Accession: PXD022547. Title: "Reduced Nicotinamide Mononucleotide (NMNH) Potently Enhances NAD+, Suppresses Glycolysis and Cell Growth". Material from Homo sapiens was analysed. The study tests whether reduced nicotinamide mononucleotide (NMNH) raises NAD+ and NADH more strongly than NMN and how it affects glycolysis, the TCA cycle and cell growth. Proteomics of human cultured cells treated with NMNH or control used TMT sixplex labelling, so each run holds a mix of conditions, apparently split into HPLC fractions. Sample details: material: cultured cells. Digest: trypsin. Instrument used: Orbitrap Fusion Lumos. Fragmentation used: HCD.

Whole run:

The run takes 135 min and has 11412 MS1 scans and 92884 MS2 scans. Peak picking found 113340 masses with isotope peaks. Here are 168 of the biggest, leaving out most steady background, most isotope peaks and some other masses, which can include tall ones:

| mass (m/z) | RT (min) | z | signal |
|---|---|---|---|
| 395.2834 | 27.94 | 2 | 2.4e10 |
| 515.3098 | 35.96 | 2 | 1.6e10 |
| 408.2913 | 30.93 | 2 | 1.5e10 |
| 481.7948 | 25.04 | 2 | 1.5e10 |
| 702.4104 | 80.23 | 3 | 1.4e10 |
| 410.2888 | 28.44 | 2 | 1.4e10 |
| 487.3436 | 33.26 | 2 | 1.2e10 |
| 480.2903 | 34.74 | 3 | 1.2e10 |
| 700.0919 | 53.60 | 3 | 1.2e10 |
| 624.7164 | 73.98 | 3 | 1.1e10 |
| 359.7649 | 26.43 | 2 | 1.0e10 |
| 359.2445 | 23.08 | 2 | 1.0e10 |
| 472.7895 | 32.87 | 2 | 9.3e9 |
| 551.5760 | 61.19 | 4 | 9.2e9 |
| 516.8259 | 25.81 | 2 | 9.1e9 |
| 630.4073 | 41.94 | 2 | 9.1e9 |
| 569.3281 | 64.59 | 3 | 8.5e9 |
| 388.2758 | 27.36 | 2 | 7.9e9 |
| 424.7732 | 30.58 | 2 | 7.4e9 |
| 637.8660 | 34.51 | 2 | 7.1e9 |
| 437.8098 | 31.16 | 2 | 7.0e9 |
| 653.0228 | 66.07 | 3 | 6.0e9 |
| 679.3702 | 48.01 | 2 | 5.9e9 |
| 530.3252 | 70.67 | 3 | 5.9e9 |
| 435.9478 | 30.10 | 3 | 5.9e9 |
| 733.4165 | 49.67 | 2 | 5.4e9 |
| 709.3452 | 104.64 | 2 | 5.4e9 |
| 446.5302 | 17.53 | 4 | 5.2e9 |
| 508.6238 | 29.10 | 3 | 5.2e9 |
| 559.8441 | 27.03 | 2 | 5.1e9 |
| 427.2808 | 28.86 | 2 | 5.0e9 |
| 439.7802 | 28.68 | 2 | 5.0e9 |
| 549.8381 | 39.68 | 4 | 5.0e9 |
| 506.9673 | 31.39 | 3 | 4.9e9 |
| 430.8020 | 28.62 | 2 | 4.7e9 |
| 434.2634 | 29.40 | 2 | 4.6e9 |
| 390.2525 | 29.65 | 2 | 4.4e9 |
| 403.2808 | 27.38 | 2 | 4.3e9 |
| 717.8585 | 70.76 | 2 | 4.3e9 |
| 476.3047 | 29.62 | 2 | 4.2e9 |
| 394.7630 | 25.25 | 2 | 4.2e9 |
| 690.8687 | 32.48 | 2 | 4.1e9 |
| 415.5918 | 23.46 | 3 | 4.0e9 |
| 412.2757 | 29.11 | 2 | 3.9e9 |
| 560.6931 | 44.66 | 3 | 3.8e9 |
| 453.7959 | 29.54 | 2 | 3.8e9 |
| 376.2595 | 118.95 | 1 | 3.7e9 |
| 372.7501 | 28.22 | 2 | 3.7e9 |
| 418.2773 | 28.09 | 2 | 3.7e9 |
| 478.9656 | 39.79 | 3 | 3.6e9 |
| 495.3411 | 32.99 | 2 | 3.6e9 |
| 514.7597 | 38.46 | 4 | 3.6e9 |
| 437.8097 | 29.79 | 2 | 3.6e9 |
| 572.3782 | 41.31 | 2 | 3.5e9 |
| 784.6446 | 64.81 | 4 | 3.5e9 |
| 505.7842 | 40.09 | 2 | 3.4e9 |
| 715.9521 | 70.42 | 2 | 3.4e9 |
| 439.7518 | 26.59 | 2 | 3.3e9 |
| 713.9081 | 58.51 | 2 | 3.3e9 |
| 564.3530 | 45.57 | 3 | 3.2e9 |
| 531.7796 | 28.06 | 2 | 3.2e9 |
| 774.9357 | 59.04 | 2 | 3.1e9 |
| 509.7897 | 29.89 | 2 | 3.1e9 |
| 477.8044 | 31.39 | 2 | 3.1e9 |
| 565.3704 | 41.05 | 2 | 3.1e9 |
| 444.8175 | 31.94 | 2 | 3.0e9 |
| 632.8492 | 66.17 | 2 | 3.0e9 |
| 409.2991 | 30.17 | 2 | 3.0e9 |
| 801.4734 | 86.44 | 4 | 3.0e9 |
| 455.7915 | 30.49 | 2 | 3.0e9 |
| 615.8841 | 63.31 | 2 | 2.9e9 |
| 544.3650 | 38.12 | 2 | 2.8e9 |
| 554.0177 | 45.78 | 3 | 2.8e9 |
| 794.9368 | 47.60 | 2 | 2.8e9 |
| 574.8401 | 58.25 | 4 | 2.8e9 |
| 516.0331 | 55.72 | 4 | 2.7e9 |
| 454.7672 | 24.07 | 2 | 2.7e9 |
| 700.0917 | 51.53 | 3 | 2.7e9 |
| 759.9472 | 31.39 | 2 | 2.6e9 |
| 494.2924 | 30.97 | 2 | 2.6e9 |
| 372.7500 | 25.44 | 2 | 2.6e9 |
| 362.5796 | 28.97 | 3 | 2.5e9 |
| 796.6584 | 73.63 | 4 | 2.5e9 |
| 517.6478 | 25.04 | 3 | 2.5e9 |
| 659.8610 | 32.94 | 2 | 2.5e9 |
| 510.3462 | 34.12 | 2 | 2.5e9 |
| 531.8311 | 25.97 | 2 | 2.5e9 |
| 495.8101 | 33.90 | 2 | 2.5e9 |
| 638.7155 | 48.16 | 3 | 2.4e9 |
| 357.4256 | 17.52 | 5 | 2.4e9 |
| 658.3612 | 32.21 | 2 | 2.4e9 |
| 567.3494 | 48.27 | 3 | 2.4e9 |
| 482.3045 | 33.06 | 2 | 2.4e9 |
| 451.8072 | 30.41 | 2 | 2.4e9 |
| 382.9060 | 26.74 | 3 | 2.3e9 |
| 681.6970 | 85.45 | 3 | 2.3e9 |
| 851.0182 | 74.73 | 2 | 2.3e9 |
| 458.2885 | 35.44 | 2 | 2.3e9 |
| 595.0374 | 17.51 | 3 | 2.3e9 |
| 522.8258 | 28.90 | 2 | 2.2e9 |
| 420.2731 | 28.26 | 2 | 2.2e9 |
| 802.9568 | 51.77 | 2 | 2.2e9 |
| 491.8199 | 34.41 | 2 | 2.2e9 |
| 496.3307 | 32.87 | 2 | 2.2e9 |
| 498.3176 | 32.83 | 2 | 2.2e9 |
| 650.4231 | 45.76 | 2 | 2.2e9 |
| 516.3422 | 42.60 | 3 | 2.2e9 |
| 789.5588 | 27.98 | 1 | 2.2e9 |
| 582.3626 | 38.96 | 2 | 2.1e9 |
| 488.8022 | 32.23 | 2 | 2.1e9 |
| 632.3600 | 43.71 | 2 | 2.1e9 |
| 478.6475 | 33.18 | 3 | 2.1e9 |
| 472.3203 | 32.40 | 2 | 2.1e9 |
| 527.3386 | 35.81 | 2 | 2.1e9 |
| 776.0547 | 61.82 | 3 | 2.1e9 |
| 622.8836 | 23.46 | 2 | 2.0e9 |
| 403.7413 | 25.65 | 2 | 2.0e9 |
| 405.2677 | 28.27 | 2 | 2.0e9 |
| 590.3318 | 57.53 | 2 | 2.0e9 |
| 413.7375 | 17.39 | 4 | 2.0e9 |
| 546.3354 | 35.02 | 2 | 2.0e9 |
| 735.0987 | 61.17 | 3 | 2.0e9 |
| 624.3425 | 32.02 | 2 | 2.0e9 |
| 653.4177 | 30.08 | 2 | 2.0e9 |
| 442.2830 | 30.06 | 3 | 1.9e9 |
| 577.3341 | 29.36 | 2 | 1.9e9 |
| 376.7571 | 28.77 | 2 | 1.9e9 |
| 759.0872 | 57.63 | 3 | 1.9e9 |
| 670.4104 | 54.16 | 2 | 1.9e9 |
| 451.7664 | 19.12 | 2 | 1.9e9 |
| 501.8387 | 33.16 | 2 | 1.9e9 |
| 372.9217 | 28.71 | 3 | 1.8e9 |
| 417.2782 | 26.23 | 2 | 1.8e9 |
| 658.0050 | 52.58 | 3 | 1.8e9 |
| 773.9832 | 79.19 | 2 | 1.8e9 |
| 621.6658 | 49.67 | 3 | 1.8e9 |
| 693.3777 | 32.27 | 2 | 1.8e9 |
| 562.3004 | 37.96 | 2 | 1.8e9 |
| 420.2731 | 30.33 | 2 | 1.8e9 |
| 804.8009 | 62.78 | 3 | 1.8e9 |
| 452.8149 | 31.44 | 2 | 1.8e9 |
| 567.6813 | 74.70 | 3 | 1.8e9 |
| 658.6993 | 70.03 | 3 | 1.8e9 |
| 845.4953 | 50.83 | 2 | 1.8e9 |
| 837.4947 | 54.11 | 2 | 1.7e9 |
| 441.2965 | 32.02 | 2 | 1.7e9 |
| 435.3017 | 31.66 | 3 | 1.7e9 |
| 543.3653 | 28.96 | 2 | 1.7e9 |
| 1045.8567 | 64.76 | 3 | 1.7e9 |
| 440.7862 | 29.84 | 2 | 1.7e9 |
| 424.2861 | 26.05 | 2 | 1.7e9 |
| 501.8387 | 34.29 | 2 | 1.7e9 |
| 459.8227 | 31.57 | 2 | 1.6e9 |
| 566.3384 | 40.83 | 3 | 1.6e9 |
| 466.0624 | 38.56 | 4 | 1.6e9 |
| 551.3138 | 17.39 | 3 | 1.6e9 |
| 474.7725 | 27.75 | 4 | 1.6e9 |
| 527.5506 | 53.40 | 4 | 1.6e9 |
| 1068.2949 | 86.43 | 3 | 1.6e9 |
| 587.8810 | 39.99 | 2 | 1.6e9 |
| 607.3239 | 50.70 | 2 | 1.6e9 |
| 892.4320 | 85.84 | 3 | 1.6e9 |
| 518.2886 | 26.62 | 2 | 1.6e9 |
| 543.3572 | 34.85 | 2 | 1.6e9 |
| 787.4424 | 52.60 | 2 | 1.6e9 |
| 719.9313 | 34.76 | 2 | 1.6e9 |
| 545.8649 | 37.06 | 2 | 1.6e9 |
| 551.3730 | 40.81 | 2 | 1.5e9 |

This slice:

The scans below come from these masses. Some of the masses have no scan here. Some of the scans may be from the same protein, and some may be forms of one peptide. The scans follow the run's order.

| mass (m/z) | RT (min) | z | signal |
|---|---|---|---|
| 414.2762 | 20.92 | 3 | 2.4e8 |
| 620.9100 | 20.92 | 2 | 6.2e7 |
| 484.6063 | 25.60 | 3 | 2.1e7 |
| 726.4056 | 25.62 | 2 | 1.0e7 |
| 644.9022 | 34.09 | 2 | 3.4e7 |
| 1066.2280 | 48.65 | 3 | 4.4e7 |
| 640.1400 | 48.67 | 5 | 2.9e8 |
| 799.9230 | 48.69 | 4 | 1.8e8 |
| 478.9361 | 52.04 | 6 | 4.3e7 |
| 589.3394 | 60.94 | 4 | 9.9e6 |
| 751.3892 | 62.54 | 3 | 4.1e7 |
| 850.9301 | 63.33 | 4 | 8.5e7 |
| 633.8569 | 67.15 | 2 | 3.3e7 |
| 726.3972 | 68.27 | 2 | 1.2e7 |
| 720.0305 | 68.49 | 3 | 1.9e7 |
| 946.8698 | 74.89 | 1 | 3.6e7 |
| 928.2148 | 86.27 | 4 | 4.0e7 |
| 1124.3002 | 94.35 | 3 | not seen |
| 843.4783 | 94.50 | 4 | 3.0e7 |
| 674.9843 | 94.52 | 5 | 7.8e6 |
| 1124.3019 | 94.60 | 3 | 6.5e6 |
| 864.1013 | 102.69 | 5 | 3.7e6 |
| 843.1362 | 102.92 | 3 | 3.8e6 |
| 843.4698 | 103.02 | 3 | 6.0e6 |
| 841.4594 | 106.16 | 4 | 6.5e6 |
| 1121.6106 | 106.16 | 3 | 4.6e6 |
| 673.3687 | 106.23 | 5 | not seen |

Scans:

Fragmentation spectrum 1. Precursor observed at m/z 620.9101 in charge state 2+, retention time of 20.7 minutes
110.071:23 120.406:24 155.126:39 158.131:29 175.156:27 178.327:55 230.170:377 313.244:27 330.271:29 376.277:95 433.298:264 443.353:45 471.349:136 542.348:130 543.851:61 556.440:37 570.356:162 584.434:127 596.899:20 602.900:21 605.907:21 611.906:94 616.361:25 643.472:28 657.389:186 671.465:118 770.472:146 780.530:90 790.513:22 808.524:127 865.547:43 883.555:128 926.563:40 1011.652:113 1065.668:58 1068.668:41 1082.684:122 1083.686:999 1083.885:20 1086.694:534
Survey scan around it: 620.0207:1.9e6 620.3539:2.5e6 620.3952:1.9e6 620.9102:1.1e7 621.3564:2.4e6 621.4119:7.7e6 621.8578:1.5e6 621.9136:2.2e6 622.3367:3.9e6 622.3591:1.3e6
Matched peaks:
y1 +K[+229.1629] 376.277
y2 +G 433.298
y3 +H 570.356
y4 +S 657.389
y5 +L 770.472
y6 +L 883.555
b2 +[+229.1629]-KL 471.349
b3 +L 584.434
b4 +S 671.465
b5 +H 808.524
b6 +G 865.547
b5-18 790.513
a1 330.271
a2 443.353
a3 556.440
a4 643.472
a5 780.530
parent-18^2 611.906
Imm-H 110.071
cleaved tag 230.170
Likeliest peptide: [+229.1629]-KLLSHGK[+229.1629] [50%]; or K[+229.1629]LLSHGK[+229.1629] [40%]
From: Large ribosomal subunit protein eL6 (RPL6, Q02878)

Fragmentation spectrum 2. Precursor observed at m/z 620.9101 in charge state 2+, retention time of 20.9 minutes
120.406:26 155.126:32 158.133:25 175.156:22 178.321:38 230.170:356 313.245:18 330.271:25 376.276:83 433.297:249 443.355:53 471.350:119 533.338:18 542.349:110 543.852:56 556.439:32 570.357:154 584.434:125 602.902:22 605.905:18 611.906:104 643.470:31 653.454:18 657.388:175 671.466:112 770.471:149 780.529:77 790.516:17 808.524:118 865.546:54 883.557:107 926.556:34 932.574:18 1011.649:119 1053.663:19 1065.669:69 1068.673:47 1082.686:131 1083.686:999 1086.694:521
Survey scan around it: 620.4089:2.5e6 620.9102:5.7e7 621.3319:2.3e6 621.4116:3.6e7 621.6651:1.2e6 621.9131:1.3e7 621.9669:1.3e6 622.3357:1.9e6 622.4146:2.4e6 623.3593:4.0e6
Matched peaks:
y1 +K[+229.1629] 376.276
y2 +G 433.297
y3 +H 570.357
y4 +S 657.388
y5 +L 770.471
y6 +L 883.557
b2 +[+229.1629]-KL 471.350
b3 +L 584.434
b4 +S 671.466
b5 +H 808.524
b6 +G 865.546
b4-18 653.454
b5-18 790.516
a1 330.271
a2 443.355
a3 556.439
a4 643.470
a5 780.529
parent-18^2 611.906
cleaved tag 230.170
Likeliest peptide: [+229.1629]-KLLSHGK[+229.1629] [55%]; or K[+229.1629]LLSHGK[+229.1629] [35%]
From: Large ribosomal subunit protein eL6 (RPL6, Q02878)

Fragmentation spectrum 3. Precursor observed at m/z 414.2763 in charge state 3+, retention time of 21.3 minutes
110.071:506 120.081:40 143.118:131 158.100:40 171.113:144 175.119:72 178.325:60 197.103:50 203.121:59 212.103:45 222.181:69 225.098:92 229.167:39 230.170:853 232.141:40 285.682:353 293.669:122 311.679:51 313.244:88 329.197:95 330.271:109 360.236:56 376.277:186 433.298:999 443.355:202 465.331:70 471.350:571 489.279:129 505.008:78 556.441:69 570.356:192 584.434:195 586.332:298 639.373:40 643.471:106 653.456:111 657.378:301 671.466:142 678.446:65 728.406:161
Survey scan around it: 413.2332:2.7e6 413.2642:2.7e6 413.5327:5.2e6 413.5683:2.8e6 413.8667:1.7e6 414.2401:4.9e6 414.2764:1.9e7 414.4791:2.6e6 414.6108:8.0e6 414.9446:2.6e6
Matched peaks:
y1 +K[+229.1629] 376.277
y2 +G 433.298
y3 +H 570.356
y3^2 285.682
y4^2 +S 329.197
b2 +K[+229.1629]L 471.350
b3 +L 584.434
b4 +S 671.466
y4-18 639.373
b4-18 653.456
a1 330.271
a2 443.355
a3 556.441
a4 643.471
int(SH-28) 197.103
int(SH) 225.098
Imm-H 110.071
cleaved tag 230.170
Likeliest peptide: K[+229.1629]LLSHGK[+229.1629] [80%]
From: Large ribosomal subunit protein eL6 (RPL6, Q02878), if the peptide is right

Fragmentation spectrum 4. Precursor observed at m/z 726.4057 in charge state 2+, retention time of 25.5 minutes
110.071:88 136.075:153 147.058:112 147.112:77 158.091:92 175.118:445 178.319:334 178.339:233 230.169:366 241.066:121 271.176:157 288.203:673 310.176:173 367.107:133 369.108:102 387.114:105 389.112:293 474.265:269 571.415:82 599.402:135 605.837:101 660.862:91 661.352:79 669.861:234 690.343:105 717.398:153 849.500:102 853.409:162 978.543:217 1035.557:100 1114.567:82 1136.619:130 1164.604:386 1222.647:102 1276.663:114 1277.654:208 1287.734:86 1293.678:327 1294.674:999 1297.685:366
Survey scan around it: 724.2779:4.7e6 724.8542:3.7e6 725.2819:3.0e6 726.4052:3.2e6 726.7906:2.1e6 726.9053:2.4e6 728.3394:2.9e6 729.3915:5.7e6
Matched peaks:
y1 +R 175.118
y2 +I 288.203
y4 +GE 474.265
y6 +SE 690.343
y7 +Y 853.409
y8^2 +K[+229.1629] 605.837
y9^2 +Q 669.861
b3 +IQK[+229.1629] 599.402
b5 +YS 849.500
b6 +E 978.543
b7 +G 1035.557
b8 +E 1164.604
y1-17 158.091
y2-17 271.176
y9-18^2 660.862
y9-17^2 661.352
a3 571.415
parent-18^2 717.398
Imm-Y 136.075
cleaved tag 230.169
Likeliest peptide: IQK[+229.1629]YSEGEIR [99%]
From: Ubiquitin carboxyl-terminal hydrolase isozyme L5 (UCHL5, Q9Y5K5)

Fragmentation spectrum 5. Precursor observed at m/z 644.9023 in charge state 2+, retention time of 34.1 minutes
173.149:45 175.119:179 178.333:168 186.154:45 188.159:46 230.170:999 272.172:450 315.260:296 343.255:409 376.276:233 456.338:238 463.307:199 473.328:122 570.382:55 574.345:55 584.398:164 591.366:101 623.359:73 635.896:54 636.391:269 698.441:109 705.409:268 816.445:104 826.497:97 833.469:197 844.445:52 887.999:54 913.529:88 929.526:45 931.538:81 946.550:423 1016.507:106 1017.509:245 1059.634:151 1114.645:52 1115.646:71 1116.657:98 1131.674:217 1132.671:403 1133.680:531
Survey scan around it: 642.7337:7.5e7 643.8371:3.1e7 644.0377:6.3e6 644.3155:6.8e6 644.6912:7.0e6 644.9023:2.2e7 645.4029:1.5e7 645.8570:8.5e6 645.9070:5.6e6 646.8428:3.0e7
Matched peaks:
y1 +K[+229.1629] 376.276
y2 +S 463.307
y3 +Q 591.366
y4 +N 705.409
y5 +Q 833.469
y6 +L 946.550
b1 +[+229.1629]-I 343.255
b2 +L 456.338
b3 +Q 584.398
b4 +N 698.441
b5 +Q 826.497
b6 +S 913.529
y3-17 574.345
y5-17 816.445
y6-17 929.526
a1 315.260
parent-18^2 635.896
parent-17^2 636.391
cleaved tag 230.170
Likeliest peptide: [+229.1629]-ILQNQSK[+229.1629] [99%]
From: Kinetochore-associated protein DSN1 homolog (DSN1, Q9H410)

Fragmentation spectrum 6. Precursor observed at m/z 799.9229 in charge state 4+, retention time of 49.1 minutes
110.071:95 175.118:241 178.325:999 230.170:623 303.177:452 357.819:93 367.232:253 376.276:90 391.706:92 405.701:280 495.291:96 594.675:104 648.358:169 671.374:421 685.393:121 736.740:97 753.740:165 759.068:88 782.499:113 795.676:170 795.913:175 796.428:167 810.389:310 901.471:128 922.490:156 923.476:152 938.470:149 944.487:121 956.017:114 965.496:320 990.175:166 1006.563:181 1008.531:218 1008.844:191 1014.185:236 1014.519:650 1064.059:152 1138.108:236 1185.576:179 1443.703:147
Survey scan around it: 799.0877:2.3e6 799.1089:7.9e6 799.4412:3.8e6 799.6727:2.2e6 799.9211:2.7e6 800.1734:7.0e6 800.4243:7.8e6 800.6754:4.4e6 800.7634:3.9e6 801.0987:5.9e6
Matched peaks:
y1 +R 175.118
y2 +Q 303.177
y7 938.470
y8^2 +K[+229.1629] 648.358
y10^3 +K[+229.1629]E 594.675
y11^2 +E 956.017
y12^2 +T 1006.563
y12^3 671.374
y13^2 +D 1064.059
y15^3 +IF 796.428
y18^3 +EGE 901.471
b1 +[+229.1629]-H 367.232
b2 +Q 495.291
b5 +EGE 810.389
b5^2 405.701
b6 +I 923.476
b8 +FD 1185.576
b13^3 753.740
b17^3 922.490
b18^3 +E 965.496
parent-17^4 795.676
Imm-H 110.071
cleaved tag 230.170
Likeliest peptide: [+229.1629]-HQEGEIFDTEK[+229.1629]EK[+229.1629]YEITEQR [99%]
From: Large ribosomal subunit protein eL6 (RPL6, Q02878)

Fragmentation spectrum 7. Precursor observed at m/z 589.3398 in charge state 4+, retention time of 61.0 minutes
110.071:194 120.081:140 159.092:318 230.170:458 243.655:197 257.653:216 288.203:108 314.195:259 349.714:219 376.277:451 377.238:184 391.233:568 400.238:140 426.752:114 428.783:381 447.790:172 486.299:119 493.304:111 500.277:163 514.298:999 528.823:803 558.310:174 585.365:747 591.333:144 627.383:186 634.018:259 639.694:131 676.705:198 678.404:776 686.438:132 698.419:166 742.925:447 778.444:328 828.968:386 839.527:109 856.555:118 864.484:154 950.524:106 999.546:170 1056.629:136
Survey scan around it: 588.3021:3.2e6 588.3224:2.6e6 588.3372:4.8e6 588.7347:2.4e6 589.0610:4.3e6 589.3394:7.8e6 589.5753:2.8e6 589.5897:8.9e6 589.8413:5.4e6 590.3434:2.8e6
Matched peaks:
y1 +K[+229.1629] 376.277
y5 856.555
y5^2 428.783
y6^2 +E 493.304
y7 +A 1056.629
y7^2 528.823
y8^2 +I 585.365
y9^2 +W 678.404
y10^2 +E 742.925
y11^2 +A 778.444
y12^2 +T 828.968
y13^2 +A 864.484
b1 +[+229.1629]-F 377.238
b2 +H 514.298
b2^2 257.653
b3 +L 627.383
b3^2 314.195
b4 +A 698.419
b4^2 349.714
b5^2 +T 400.238
b7 +AE 999.546
b7^2 500.277
y5-17 839.527
b5-18^2 391.233
b6-18^2 426.752
a2 486.299
Imm-H 110.071
Imm-F 120.081
Imm-W 159.092
cleaved tag 230.170
Likeliest peptide: [+229.1629]-FHLATAEWIAEPVRQK[+229.1629] [99%]
From: Large ribosomal subunit protein mL62 (MRPL58, Q14197)

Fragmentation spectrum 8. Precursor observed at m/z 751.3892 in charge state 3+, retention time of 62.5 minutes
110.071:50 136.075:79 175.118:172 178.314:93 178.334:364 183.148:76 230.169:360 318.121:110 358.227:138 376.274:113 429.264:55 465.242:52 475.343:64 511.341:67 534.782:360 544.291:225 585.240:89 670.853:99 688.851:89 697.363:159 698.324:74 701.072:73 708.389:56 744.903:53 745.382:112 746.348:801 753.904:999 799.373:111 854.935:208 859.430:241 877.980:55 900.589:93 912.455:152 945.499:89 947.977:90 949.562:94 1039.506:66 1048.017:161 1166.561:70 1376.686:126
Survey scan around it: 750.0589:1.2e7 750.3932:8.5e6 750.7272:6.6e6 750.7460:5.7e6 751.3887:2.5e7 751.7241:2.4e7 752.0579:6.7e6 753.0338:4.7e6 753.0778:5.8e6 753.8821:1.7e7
Matched peaks:
y1 +R 175.118
y4 +SYC[+57.0215] 585.240
y5 +I 698.324
y6 +T 799.373
y7 +L 912.455
y8^2 +R 534.782
y11^2 +PLD 697.363
y12^2 +I 753.904
y14^2 +SD 854.935
b1 +[+229.1629]-Q 358.227
b2 +A 429.264
b3 +D 544.291
b5 +SD 746.348
b6 +I 859.430
b10^2 670.853
b14^2 877.980
y2-17 318.121
y9-17 1166.561
y11-17 1376.686
y11-17^2 688.851
y12-18^2 744.903
parent-18^3 745.382
Imm-Y 136.075
cleaved tag 230.169
Likeliest peptide: [+229.1629]-QADSDIPLDRLTISYC[+57.0215]R [99%]
From: Large ribosomal subunit protein mL62 (MRPL58, Q14197)

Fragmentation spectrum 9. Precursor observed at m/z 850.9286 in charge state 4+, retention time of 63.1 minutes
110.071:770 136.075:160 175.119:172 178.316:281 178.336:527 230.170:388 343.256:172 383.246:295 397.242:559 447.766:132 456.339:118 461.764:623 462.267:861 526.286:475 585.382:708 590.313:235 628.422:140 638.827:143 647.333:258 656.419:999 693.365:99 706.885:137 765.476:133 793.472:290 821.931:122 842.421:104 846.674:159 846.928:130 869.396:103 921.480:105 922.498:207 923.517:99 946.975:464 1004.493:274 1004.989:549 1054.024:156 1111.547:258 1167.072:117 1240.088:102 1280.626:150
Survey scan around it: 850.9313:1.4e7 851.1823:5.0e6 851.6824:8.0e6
Matched peaks: nothing assigned
Likeliest peptide: no peptide assigned

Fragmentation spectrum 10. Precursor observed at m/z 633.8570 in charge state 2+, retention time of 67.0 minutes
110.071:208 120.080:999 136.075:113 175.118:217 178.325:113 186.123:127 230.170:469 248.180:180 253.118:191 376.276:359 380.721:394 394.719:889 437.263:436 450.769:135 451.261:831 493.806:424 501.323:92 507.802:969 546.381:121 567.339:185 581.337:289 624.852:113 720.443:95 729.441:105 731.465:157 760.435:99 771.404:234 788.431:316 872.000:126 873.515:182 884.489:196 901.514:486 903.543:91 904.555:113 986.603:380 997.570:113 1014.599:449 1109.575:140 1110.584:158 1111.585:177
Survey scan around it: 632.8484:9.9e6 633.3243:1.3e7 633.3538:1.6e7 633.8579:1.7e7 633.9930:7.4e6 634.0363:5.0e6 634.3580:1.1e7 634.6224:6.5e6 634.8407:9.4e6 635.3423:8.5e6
Matched peaks:
y2 +FS 253.118
b4 788.431
b4^2 394.719
b5 +L 901.514
b5^2 451.261
b6 +L 1014.599
b6^2 507.802
b7^2 +F 581.337
b4-17 771.404
b5-17 884.489
b6-17 997.570
a4 760.435
a5 873.515
a6 986.603
parent-18^2 624.852
Imm-F 120.080
cleaved tag 230.170
Likeliest peptide: [+229.1629]-RIC[+57.0215]ELLFS [50%]
From: Phosphomannomutase 2 (PMM2, O15305), if the peptide is right

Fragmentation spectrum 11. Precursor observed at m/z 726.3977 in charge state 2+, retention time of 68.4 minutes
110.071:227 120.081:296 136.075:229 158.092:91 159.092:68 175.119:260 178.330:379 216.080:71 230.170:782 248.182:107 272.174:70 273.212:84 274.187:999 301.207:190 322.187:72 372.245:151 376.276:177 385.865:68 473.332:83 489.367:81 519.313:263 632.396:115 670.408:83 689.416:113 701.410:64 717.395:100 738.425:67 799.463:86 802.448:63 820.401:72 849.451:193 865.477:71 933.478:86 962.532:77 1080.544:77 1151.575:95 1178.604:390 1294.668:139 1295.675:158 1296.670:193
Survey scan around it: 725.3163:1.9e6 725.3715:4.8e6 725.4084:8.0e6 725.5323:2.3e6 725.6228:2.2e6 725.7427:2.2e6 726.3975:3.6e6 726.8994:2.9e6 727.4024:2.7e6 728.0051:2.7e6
Matched peaks:
y1 +R 175.119
y2 +V 274.187
y7 820.401
y8 +L 933.478
y9 +F 1080.544
y10 +A 1151.575
b1 +[+229.1629]-A 301.207
b2 +A 372.245
b3 +F 519.313
b4 +L 632.396
b5 +G 689.416
b6 +C[+57.0215] 849.451
b7 +L 962.532
b9 +TD 1178.604
y1-17 158.092
a1 273.212
parent-18^2 717.395
Imm-F 120.081
cleaved tag 230.170
Likeliest peptide: [+229.1629]-AAFLGC[+57.0215]LTDVR [99%]
From: Vacuolar protein sorting-associated protein 51 homolog (VPS51, Q9UID3)

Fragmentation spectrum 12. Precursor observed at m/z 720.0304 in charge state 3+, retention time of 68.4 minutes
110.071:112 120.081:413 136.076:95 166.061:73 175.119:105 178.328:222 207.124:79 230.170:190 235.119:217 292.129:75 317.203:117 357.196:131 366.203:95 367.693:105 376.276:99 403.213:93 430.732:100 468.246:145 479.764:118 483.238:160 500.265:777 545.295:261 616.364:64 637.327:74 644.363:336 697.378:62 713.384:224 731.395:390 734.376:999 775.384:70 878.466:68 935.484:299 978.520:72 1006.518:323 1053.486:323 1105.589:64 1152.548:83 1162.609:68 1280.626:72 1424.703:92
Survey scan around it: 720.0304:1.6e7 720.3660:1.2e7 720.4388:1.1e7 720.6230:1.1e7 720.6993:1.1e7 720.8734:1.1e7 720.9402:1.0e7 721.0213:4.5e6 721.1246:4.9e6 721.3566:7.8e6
Matched peaks:
y1 +R 175.119
y3 +PM 403.213
y4 +P 500.265
y5 +H 637.327
y6 +P 734.376
y6^2 367.693
y9 +GFD 1053.486
y10 +V 1152.548
y12 +GA 1280.626
b1 +[+229.1629]-S 317.203
b3 +PM 545.295
b4 +V 644.363
b5 +S 731.395
b6 +F 878.466
b7 +G 935.484
b8 +A 1006.518
b9 +V 1105.589
b10 +G 1162.609
b12 +FD 1424.703
y4-17 483.238
b5-18 713.384
a4 616.364
a8 978.520
int(PH-28) 207.124
int(PH) 235.119
int(SFG) 292.129
Imm-H 110.071
Imm-F 120.081
cleaved tag 230.170
Likeliest peptide: [+229.1629]-SPMVSFGAVGFDPHPPMR [99%]
From: Transducin-like enhancer protein 3 (TLE3, Q04726)

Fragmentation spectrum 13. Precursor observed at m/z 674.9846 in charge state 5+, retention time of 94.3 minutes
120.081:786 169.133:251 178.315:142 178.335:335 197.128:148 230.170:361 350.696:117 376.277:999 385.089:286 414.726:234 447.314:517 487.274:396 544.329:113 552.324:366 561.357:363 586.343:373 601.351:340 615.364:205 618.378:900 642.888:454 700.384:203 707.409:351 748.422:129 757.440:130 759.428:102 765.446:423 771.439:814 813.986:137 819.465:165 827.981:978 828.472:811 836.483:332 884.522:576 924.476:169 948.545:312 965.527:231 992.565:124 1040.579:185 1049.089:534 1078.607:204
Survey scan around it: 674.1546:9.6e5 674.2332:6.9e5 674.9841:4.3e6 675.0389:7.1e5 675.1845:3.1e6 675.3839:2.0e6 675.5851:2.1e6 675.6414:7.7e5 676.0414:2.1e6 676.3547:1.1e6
Matched peaks:
y1 +K[+229.1629] 376.277
y2 +A 447.314
y3 +N 561.357
y4 +G 618.378
y5 +F 765.446
y6 +A 836.483
y7 +E 965.527
y8 +L 1078.607
b3 +[+229.1629]-GAE 487.274
b4 +V 586.343
b5 +N 700.384
b8^2 +QVK[+229.1629] 642.888
b9^2 +E 707.409
b10^2 +Q 771.439
b11^2 +L 827.981
b12^2 +L 884.522
b13^2 +Q 948.545
b15^2 +SN 1049.089
y3-17 544.329
y4-17 601.351
y5-17 748.422
y6-17 819.465
b15-17^2 1040.579
int(PV-28) 169.133
int(PV) 197.128
int(K[+229.1629]EQ) 615.364
Imm-F 120.081
cleaved tag 230.170
Likeliest peptide: [+229.1629]-GAEVNQVK[+229.1629]EQLLQSNPVLEAFGNAK[+229.1629] [99%]
From: Unconventional myosin-Ib (MYO1B, O43795)

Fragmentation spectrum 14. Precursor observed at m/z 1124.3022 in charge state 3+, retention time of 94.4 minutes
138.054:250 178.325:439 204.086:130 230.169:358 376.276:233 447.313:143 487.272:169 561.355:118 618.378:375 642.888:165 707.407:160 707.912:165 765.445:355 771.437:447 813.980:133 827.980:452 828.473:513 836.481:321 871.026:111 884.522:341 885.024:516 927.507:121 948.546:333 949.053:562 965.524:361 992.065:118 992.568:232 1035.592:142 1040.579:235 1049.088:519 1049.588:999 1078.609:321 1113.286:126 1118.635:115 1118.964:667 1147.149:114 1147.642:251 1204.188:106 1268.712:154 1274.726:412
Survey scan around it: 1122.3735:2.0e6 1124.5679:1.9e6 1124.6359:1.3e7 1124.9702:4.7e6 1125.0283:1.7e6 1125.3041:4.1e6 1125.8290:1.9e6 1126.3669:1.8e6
The same neutral mass as scan 13, in a different charge state and at about the same time. The peaks in common include that scan's y1, y2, y3, y4, y5, y6, y7 and y8.
Matched peaks:
y1 +K[+229.1629] 376.276
y2 +A 447.313
y3 +N 561.355
y4 +G 618.378
y5 +F 765.445
y6 +A 836.481
y7 +E 965.524
y8 +L 1078.609
y10 +PV 1274.726
b3 +[+229.1629]-GAE 487.272
b7 927.507
b8^2 +K[+229.1629] 642.888
b9^2 +E 707.407
b10^2 +Q 771.437
b11^2 +L 827.980
b12^2 +L 884.522
b13^2 +Q 948.546
b14^2 +S 992.065
b15^2 +N 1049.088
b17^2 +PV 1147.149
b15-17^2 1040.579
parent-17^3 1118.635
cleaved tag 230.169
b9^2 13C 707.912
b12^2 13C 885.024
b13^2 13C 949.053
b14^2 13C 992.568
b15^2 13C 1049.588
b17^2 13C 1147.642
Likeliest peptide: [+229.1629]-GAEVNQVK[+229.1629]EQLLQSNPVLEAFGNAK[+229.1629] [99%]
From: Unconventional myosin-Ib (MYO1B, O43795)

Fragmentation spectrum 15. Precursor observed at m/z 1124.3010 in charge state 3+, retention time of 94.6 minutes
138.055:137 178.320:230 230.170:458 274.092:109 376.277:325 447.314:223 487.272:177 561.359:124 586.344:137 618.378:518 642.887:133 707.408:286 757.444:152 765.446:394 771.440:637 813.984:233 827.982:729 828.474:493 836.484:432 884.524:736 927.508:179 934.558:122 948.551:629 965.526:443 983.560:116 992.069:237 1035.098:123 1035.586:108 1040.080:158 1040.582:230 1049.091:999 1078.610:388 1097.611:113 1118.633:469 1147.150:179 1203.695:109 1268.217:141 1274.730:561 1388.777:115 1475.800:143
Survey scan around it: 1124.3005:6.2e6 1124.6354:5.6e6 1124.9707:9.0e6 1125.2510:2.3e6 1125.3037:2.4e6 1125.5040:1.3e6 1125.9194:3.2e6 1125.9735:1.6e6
Same precursor as scan 14 and at about the same time. The peaks in common include scan 14's y2, y3, y4, y5, y6, y7, y8 and y10.
Matched peaks:
y1 +K[+229.1629] 376.277
y2 +A 447.314
y3 +N 561.359
y4 +G 618.378
y5 +F 765.446
y6 +A 836.484
y7 +E 965.526
y8 +L 1078.610
y10 +PV 1274.730
y11 +N 1388.777
y12 +S 1475.800
b3 +[+229.1629]-GAE 487.272
b4 +V 586.344
b7 +NQV 927.508
b8^2 +K[+229.1629] 642.887
b9^2 +E 707.408
b10^2 +Q 771.440
b11^2 +L 827.982
b12^2 +L 884.524
b13^2 +Q 948.551
b14^2 +S 992.069
b15^2 +N 1049.091
b16^2 +P 1097.611
b17^2 +V 1147.150
b18^2 +L 1203.695
b19^2 +E 1268.217
b14-17^2 983.560
b15-18^2 1040.080
b15-17^2 1040.582
parent-17^3 1118.633
cleaved tag 230.170
Likeliest peptide: [+229.1629]-GAEVNQVK[+229.1629]EQLLQSNPVLEAFGNAK[+229.1629] [99%]
From: Unconventional myosin-Ib (MYO1B, O43795)

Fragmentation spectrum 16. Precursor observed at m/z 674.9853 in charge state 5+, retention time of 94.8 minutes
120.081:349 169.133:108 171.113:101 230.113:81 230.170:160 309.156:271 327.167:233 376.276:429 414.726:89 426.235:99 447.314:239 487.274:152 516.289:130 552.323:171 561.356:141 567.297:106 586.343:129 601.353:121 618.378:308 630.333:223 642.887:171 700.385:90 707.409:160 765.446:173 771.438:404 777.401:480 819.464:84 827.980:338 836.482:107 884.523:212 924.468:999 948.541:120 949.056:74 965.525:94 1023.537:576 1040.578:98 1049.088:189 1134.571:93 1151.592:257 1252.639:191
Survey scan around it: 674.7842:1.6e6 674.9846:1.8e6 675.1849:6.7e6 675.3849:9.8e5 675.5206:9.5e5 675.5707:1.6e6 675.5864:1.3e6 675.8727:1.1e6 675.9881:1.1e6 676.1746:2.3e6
Same precursor as scan 13 and at about the same time. The peaks in common include scan 13's b15^2, y1, y2, y3, y4, y5, y6 and y7.
Matched peaks:
y1 +K[+229.1629] 376.276
y2 +A 447.314
y3 +N 561.356
y4 +G 618.378
y5 +F 765.446
y6 +A 836.482
y7 +E 965.525
b3 +[+229.1629]-GAE 487.274
b4 +V 586.343
b5 +N 700.385
b8^2 +QVK[+229.1629] 642.887
b9^2 +E 707.409
b10^2 +Q 771.438
b11^2 +L 827.980
b12^2 +L 884.523
b15^2 +QSN 1049.088
y4-17 601.353
y6-17 819.464
b15-17^2 1040.578
Imm-F 120.081
cleaved tag 230.170
Likeliest peptide: [+229.1629]-GAEVNQVK[+229.1629]EQLLQSNPVLEAFGNAK[+229.1629] [99%]
From: Unconventional myosin-Ib (MYO1B, O43795)

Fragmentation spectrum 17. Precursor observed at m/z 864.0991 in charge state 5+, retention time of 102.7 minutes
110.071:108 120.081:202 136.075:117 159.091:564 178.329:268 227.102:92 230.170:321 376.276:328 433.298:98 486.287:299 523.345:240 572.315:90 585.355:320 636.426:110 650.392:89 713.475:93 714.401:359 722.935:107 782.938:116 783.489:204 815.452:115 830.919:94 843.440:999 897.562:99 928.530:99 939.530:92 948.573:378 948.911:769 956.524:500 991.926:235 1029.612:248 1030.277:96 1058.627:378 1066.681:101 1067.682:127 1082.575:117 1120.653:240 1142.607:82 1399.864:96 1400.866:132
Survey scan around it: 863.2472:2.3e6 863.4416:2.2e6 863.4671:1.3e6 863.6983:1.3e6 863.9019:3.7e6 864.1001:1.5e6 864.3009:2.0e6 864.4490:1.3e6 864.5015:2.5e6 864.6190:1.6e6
Matched peaks:
y1 +K[+229.1629] 376.276
y2 +F 523.345
y3 +L 636.426
y4 +F 783.489
y7 +GLI 1066.681
y10 +PVH 1399.864
y18^3 948.573
b3 +[+229.1629]-GAQ 486.287
b4 +V 585.355
b5 +E 714.401
b6 +E 843.440
b7 +I 956.524
b8 +W 1142.607
a7 928.530
int(EP) 227.102
Imm-H 110.071
Imm-F 120.081
Imm-W 159.091
cleaved tag 230.170
y18^3 13C 948.911
y7 13C 1067.682
y10 13C 1400.866
Likeliest peptide: [+229.1629]-GAQVEEIWSLEPENFEK[+229.1629]LK[+229.1629]PVHGLIFLFK[+229.1629] isolated at M+2 [75%]; or [+229.1629]-GAQVEEIWSLEPEN[+0.9840]FEK[+229.1629]LK[+229.1629]PVHGLIFLFK[+229.1629] isolated at M+1 [15%]
From: Ubiquitin carboxyl-terminal hydrolase isozyme L5 (UCHL5, Q9Y5K5)

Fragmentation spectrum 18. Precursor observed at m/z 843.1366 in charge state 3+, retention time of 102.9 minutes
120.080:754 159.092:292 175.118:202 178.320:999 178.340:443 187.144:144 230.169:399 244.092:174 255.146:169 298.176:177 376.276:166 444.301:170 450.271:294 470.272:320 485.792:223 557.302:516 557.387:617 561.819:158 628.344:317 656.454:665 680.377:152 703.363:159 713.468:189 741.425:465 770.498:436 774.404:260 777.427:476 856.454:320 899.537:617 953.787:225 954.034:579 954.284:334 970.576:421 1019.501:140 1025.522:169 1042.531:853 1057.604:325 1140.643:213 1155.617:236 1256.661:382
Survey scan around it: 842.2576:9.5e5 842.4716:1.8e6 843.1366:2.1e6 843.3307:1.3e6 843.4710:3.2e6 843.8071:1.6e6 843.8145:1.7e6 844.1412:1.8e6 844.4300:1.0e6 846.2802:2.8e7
Matched peaks:
y1 +R 175.118
y4 +PTP 470.272
y5 +S 557.302
y6 +A 628.344
y7 +L 741.425
y8 +D 856.454
y9 +W 1042.531
y10 +I 1155.617
y11 +T 1256.661
b2 +[+229.1629]-TL 444.301
b3 +I 557.387
b4 +V 656.454
b5 +G 713.468
b6 +G 770.498
b7 +E 899.537
b8 +A 970.576
b9 +S 1057.604
y2-17 255.146
b10-18 1140.643
int(GGE) 244.092
Imm-W 159.092
cleaved tag 230.169
Likeliest peptide: [+229.1629]-TLIVGGEASTLTIWDLASPTPR [99%]
From: Transducin-like enhancer protein 3 (TLE3, Q04726)

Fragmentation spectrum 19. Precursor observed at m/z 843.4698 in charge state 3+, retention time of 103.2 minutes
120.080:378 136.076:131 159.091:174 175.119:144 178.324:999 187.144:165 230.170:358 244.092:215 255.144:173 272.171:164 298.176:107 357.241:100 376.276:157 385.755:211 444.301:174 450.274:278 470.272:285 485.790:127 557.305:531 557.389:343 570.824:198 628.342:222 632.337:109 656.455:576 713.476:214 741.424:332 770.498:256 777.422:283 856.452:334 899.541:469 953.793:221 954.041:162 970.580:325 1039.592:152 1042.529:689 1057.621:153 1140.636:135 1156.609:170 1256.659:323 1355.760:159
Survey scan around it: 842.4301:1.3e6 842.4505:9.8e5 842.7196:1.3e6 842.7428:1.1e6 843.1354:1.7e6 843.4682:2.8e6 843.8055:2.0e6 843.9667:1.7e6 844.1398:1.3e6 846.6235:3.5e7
Matched peaks:
y1 +R 175.119
y2 +P 272.171
y4 +PT 470.272
y5 +S 557.305
y6 +A 628.342
y7 +L 741.424
y8 +D 856.452
y9 +W 1042.529
y11 +TI 1256.659
b2 +[+229.1629]-TL 444.301
b3 +I 557.389
b4 +V 656.455
b5 +G 713.476
b6 +G 770.498
b7 +E 899.541
b8 +A 970.580
b9 +S 1057.621
y2-17 255.144
b9-18 1039.592
b10-18 1140.636
int(GGE) 244.092
Imm-W 159.091
cleaved tag 230.170
Likeliest peptide: [+229.1629]-TLIVGGEASTLTIWDLASPTPR isolated at M+1 [99%]
From: Transducin-like enhancer protein 3 (TLE3, Q04726)

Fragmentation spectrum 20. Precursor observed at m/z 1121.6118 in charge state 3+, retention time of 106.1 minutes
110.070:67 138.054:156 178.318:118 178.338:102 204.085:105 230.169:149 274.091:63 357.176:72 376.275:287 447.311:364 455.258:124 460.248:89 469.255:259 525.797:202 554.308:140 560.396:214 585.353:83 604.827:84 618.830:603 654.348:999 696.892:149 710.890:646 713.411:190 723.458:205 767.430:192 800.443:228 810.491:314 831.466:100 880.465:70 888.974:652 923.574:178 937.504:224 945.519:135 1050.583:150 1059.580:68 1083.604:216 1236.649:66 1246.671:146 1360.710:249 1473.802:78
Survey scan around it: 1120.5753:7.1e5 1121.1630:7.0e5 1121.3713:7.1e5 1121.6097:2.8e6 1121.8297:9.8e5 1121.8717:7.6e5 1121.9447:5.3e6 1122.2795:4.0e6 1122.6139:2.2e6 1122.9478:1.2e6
Matched peaks:
y1 +K[+229.1629] 376.275
y2 +A 447.311
y3 +I 560.396
y4 +Y 723.458
y5 +S 810.491
y6 +L 923.574
y7 +C[+57.0215] 1083.604
y8 +Y 1246.671
y9 +N 1360.710
y10 +I 1473.802
b3 +[+229.1629]-QNI 585.353
b4 +Q 713.411
b5 +S 800.443
b6 +H 937.504
b6^2 469.255
b7 +L 1050.583
b7^2 525.797
b8^2 +G 554.308
b9 +E 1236.649
b9^2 618.830
b10^2 +A 654.348
b11^2 +L 710.890
b12^2 +I 767.430
b13^2 +Q 831.466
b14^2 +D 888.974
b15^2 +L 945.519
b6-18^2 460.248
b14-17^2 880.465
int(IQD) 357.176
Imm-H 110.070
cleaved tag 230.169
Likeliest peptide: [+229.1629]-QNIQSHLGEALIQDLINYC[+57.0215]LSYIAK[+229.1629] [98%]
From: Phosphomannomutase 2 (PMM2, O15305)

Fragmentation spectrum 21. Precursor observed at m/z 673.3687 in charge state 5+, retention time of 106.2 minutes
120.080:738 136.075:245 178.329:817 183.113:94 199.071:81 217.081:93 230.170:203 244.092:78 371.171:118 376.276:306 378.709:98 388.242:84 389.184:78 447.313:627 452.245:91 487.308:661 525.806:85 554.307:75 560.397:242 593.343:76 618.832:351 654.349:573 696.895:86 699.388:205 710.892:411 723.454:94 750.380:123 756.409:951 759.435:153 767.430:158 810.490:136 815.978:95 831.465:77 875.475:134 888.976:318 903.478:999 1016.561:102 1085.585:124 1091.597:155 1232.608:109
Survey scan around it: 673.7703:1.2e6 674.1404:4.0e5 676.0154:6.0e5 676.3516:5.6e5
Same neutral mass as scan 20, at another charge and at about the same time. The peaks in common include that scan's b12^2, b13^2, b14^2, y1, y2, y3, y4 and y5.
Matched peaks:
y1 +K[+229.1629] 376.276
y2 +A 447.313
y3 +I 560.397
y4 +Y 723.454
y5 +S 810.490
b7^2 525.806
b8^2 +G 554.307
b9^2 +E 618.832
b10^2 +A 654.349
b11^2 +L 710.892
b12^2 +I 767.430
b13^2 +Q 831.465
b14^2 +D 888.976
Imm-Y 136.075
cleaved tag 230.170
Likeliest peptide: [+229.1629]-QNIQSHLGEALIQDLINYC[+57.0215]LSYIAK[+229.1629] [99%]
From: Phosphomannomutase 2 (PMM2, O15305)

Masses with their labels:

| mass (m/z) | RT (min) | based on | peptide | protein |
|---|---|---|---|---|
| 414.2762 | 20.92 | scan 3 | K[+229.1629]LLSHGK[+229.1629] (uncertain) | RPL6, if the peptide is right |
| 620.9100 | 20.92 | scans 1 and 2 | [+229.1629]-KLLSHGK[+229.1629] (site uncertain) | RPL6 |
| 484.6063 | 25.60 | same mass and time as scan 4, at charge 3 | IQK[+229.1629]YSEGEIR | UCHL5 |
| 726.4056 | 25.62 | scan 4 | IQK[+229.1629]YSEGEIR | UCHL5 |
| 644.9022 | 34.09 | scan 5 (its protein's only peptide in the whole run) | [+229.1629]-ILQNQSK[+229.1629] | DSN1 (rests on one peptide) |
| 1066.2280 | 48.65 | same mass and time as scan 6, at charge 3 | [+229.1629]-HQEGEIFDTEK[+229.1629]EK[+229.1629]YEITEQR | RPL6 |
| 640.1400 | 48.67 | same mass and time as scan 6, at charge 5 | [+229.1629]-HQEGEIFDTEK[+229.1629]EK[+229.1629]YEITEQR | RPL6 |
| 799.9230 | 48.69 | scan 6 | [+229.1629]-HQEGEIFDTEK[+229.1629]EK[+229.1629]YEITEQR | RPL6 |
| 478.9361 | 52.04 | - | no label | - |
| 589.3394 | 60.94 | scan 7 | [+229.1629]-FHLATAEWIAEPVRQK[+229.1629] | MRPL58 |
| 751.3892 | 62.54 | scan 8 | [+229.1629]-QADSDIPLDRLTISYC[+57.0215]R | MRPL58 |
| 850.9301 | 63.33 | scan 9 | no label | - |
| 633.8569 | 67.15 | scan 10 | [+229.1629]-RIC[+57.0215]ELLFS (only a guess) | PMM2, if the peptide is right |
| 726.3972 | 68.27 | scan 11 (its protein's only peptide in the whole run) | [+229.1629]-AAFLGC[+57.0215]LTDVR | VPS51 (rests on one peptide) |
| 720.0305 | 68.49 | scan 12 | [+229.1629]-SPMVSFGAVGFDPHPPMR | TLE3 |
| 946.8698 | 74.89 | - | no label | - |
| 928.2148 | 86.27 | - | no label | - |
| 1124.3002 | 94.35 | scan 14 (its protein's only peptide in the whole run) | [+229.1629]-GAEVNQVK[+229.1629]EQLLQSNPVLEAFGNAK[+229.1629] | MYO1B (rests on one peptide) |
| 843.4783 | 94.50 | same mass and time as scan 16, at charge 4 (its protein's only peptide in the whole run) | [+229.1629]-GAEVNQVK[+229.1629]EQLLQSNPVLEAFGNAK[+229.1629] | MYO1B (rests on one peptide) |
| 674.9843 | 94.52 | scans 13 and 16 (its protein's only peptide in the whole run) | [+229.1629]-GAEVNQVK[+229.1629]EQLLQSNPVLEAFGNAK[+229.1629] | MYO1B (rests on one peptide) |
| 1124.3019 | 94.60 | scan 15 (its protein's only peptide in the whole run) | [+229.1629]-GAEVNQVK[+229.1629]EQLLQSNPVLEAFGNAK[+229.1629] | MYO1B (rests on one peptide) |
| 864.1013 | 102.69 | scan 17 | [+229.1629]-GAQVEEIWSLEPENFEK[+229.1629]LK[+229.1629]PVHGLIFLFK[+229.1629] isolated at M+2 (uncertain) | UCHL5 |
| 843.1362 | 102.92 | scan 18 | [+229.1629]-TLIVGGEASTLTIWDLASPTPR | TLE3 |
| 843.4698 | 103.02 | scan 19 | [+229.1629]-TLIVGGEASTLTIWDLASPTPR isolated at M+1 | TLE3 |
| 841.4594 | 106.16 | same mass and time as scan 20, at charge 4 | [+229.1629]-QNIQSHLGEALIQDLINYC[+57.0215]LSYIAK[+229.1629] | PMM2 |
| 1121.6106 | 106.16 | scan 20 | [+229.1629]-QNIQSHLGEALIQDLINYC[+57.0215]LSYIAK[+229.1629] | PMM2 |
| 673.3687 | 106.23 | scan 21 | [+229.1629]-QNIQSHLGEALIQDLINYC[+57.0215]LSYIAK[+229.1629] | PMM2 |

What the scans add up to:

- Scans 1, 2 and 6: 2 peptides of Large ribosomal subunit protein eL6 (RPL6, Q02878). These scans cover residues 124-130 and 227-246 of its 288 residues. Scan 3 may belong here too.
- Scans 4 and 17: 2 peptides of Ubiquitin carboxyl-terminal hydrolase isozyme L5 (UCHL5, Q9Y5K5). These scans cover residues 29-57 and 208-217 of its 329 residues.
- Scans 7 and 8: 2 peptides of Large ribosomal subunit protein mL62 (MRPL58, Q14197). These scans cover residues 67-83 and 103-118 of its 206 residues.
- Scans 12, 18 and 19: 2 peptides of Transducin-like enhancer protein 3 (TLE3, Q04726). These scans cover residues 413-430 and 546-567 of its 772 residues.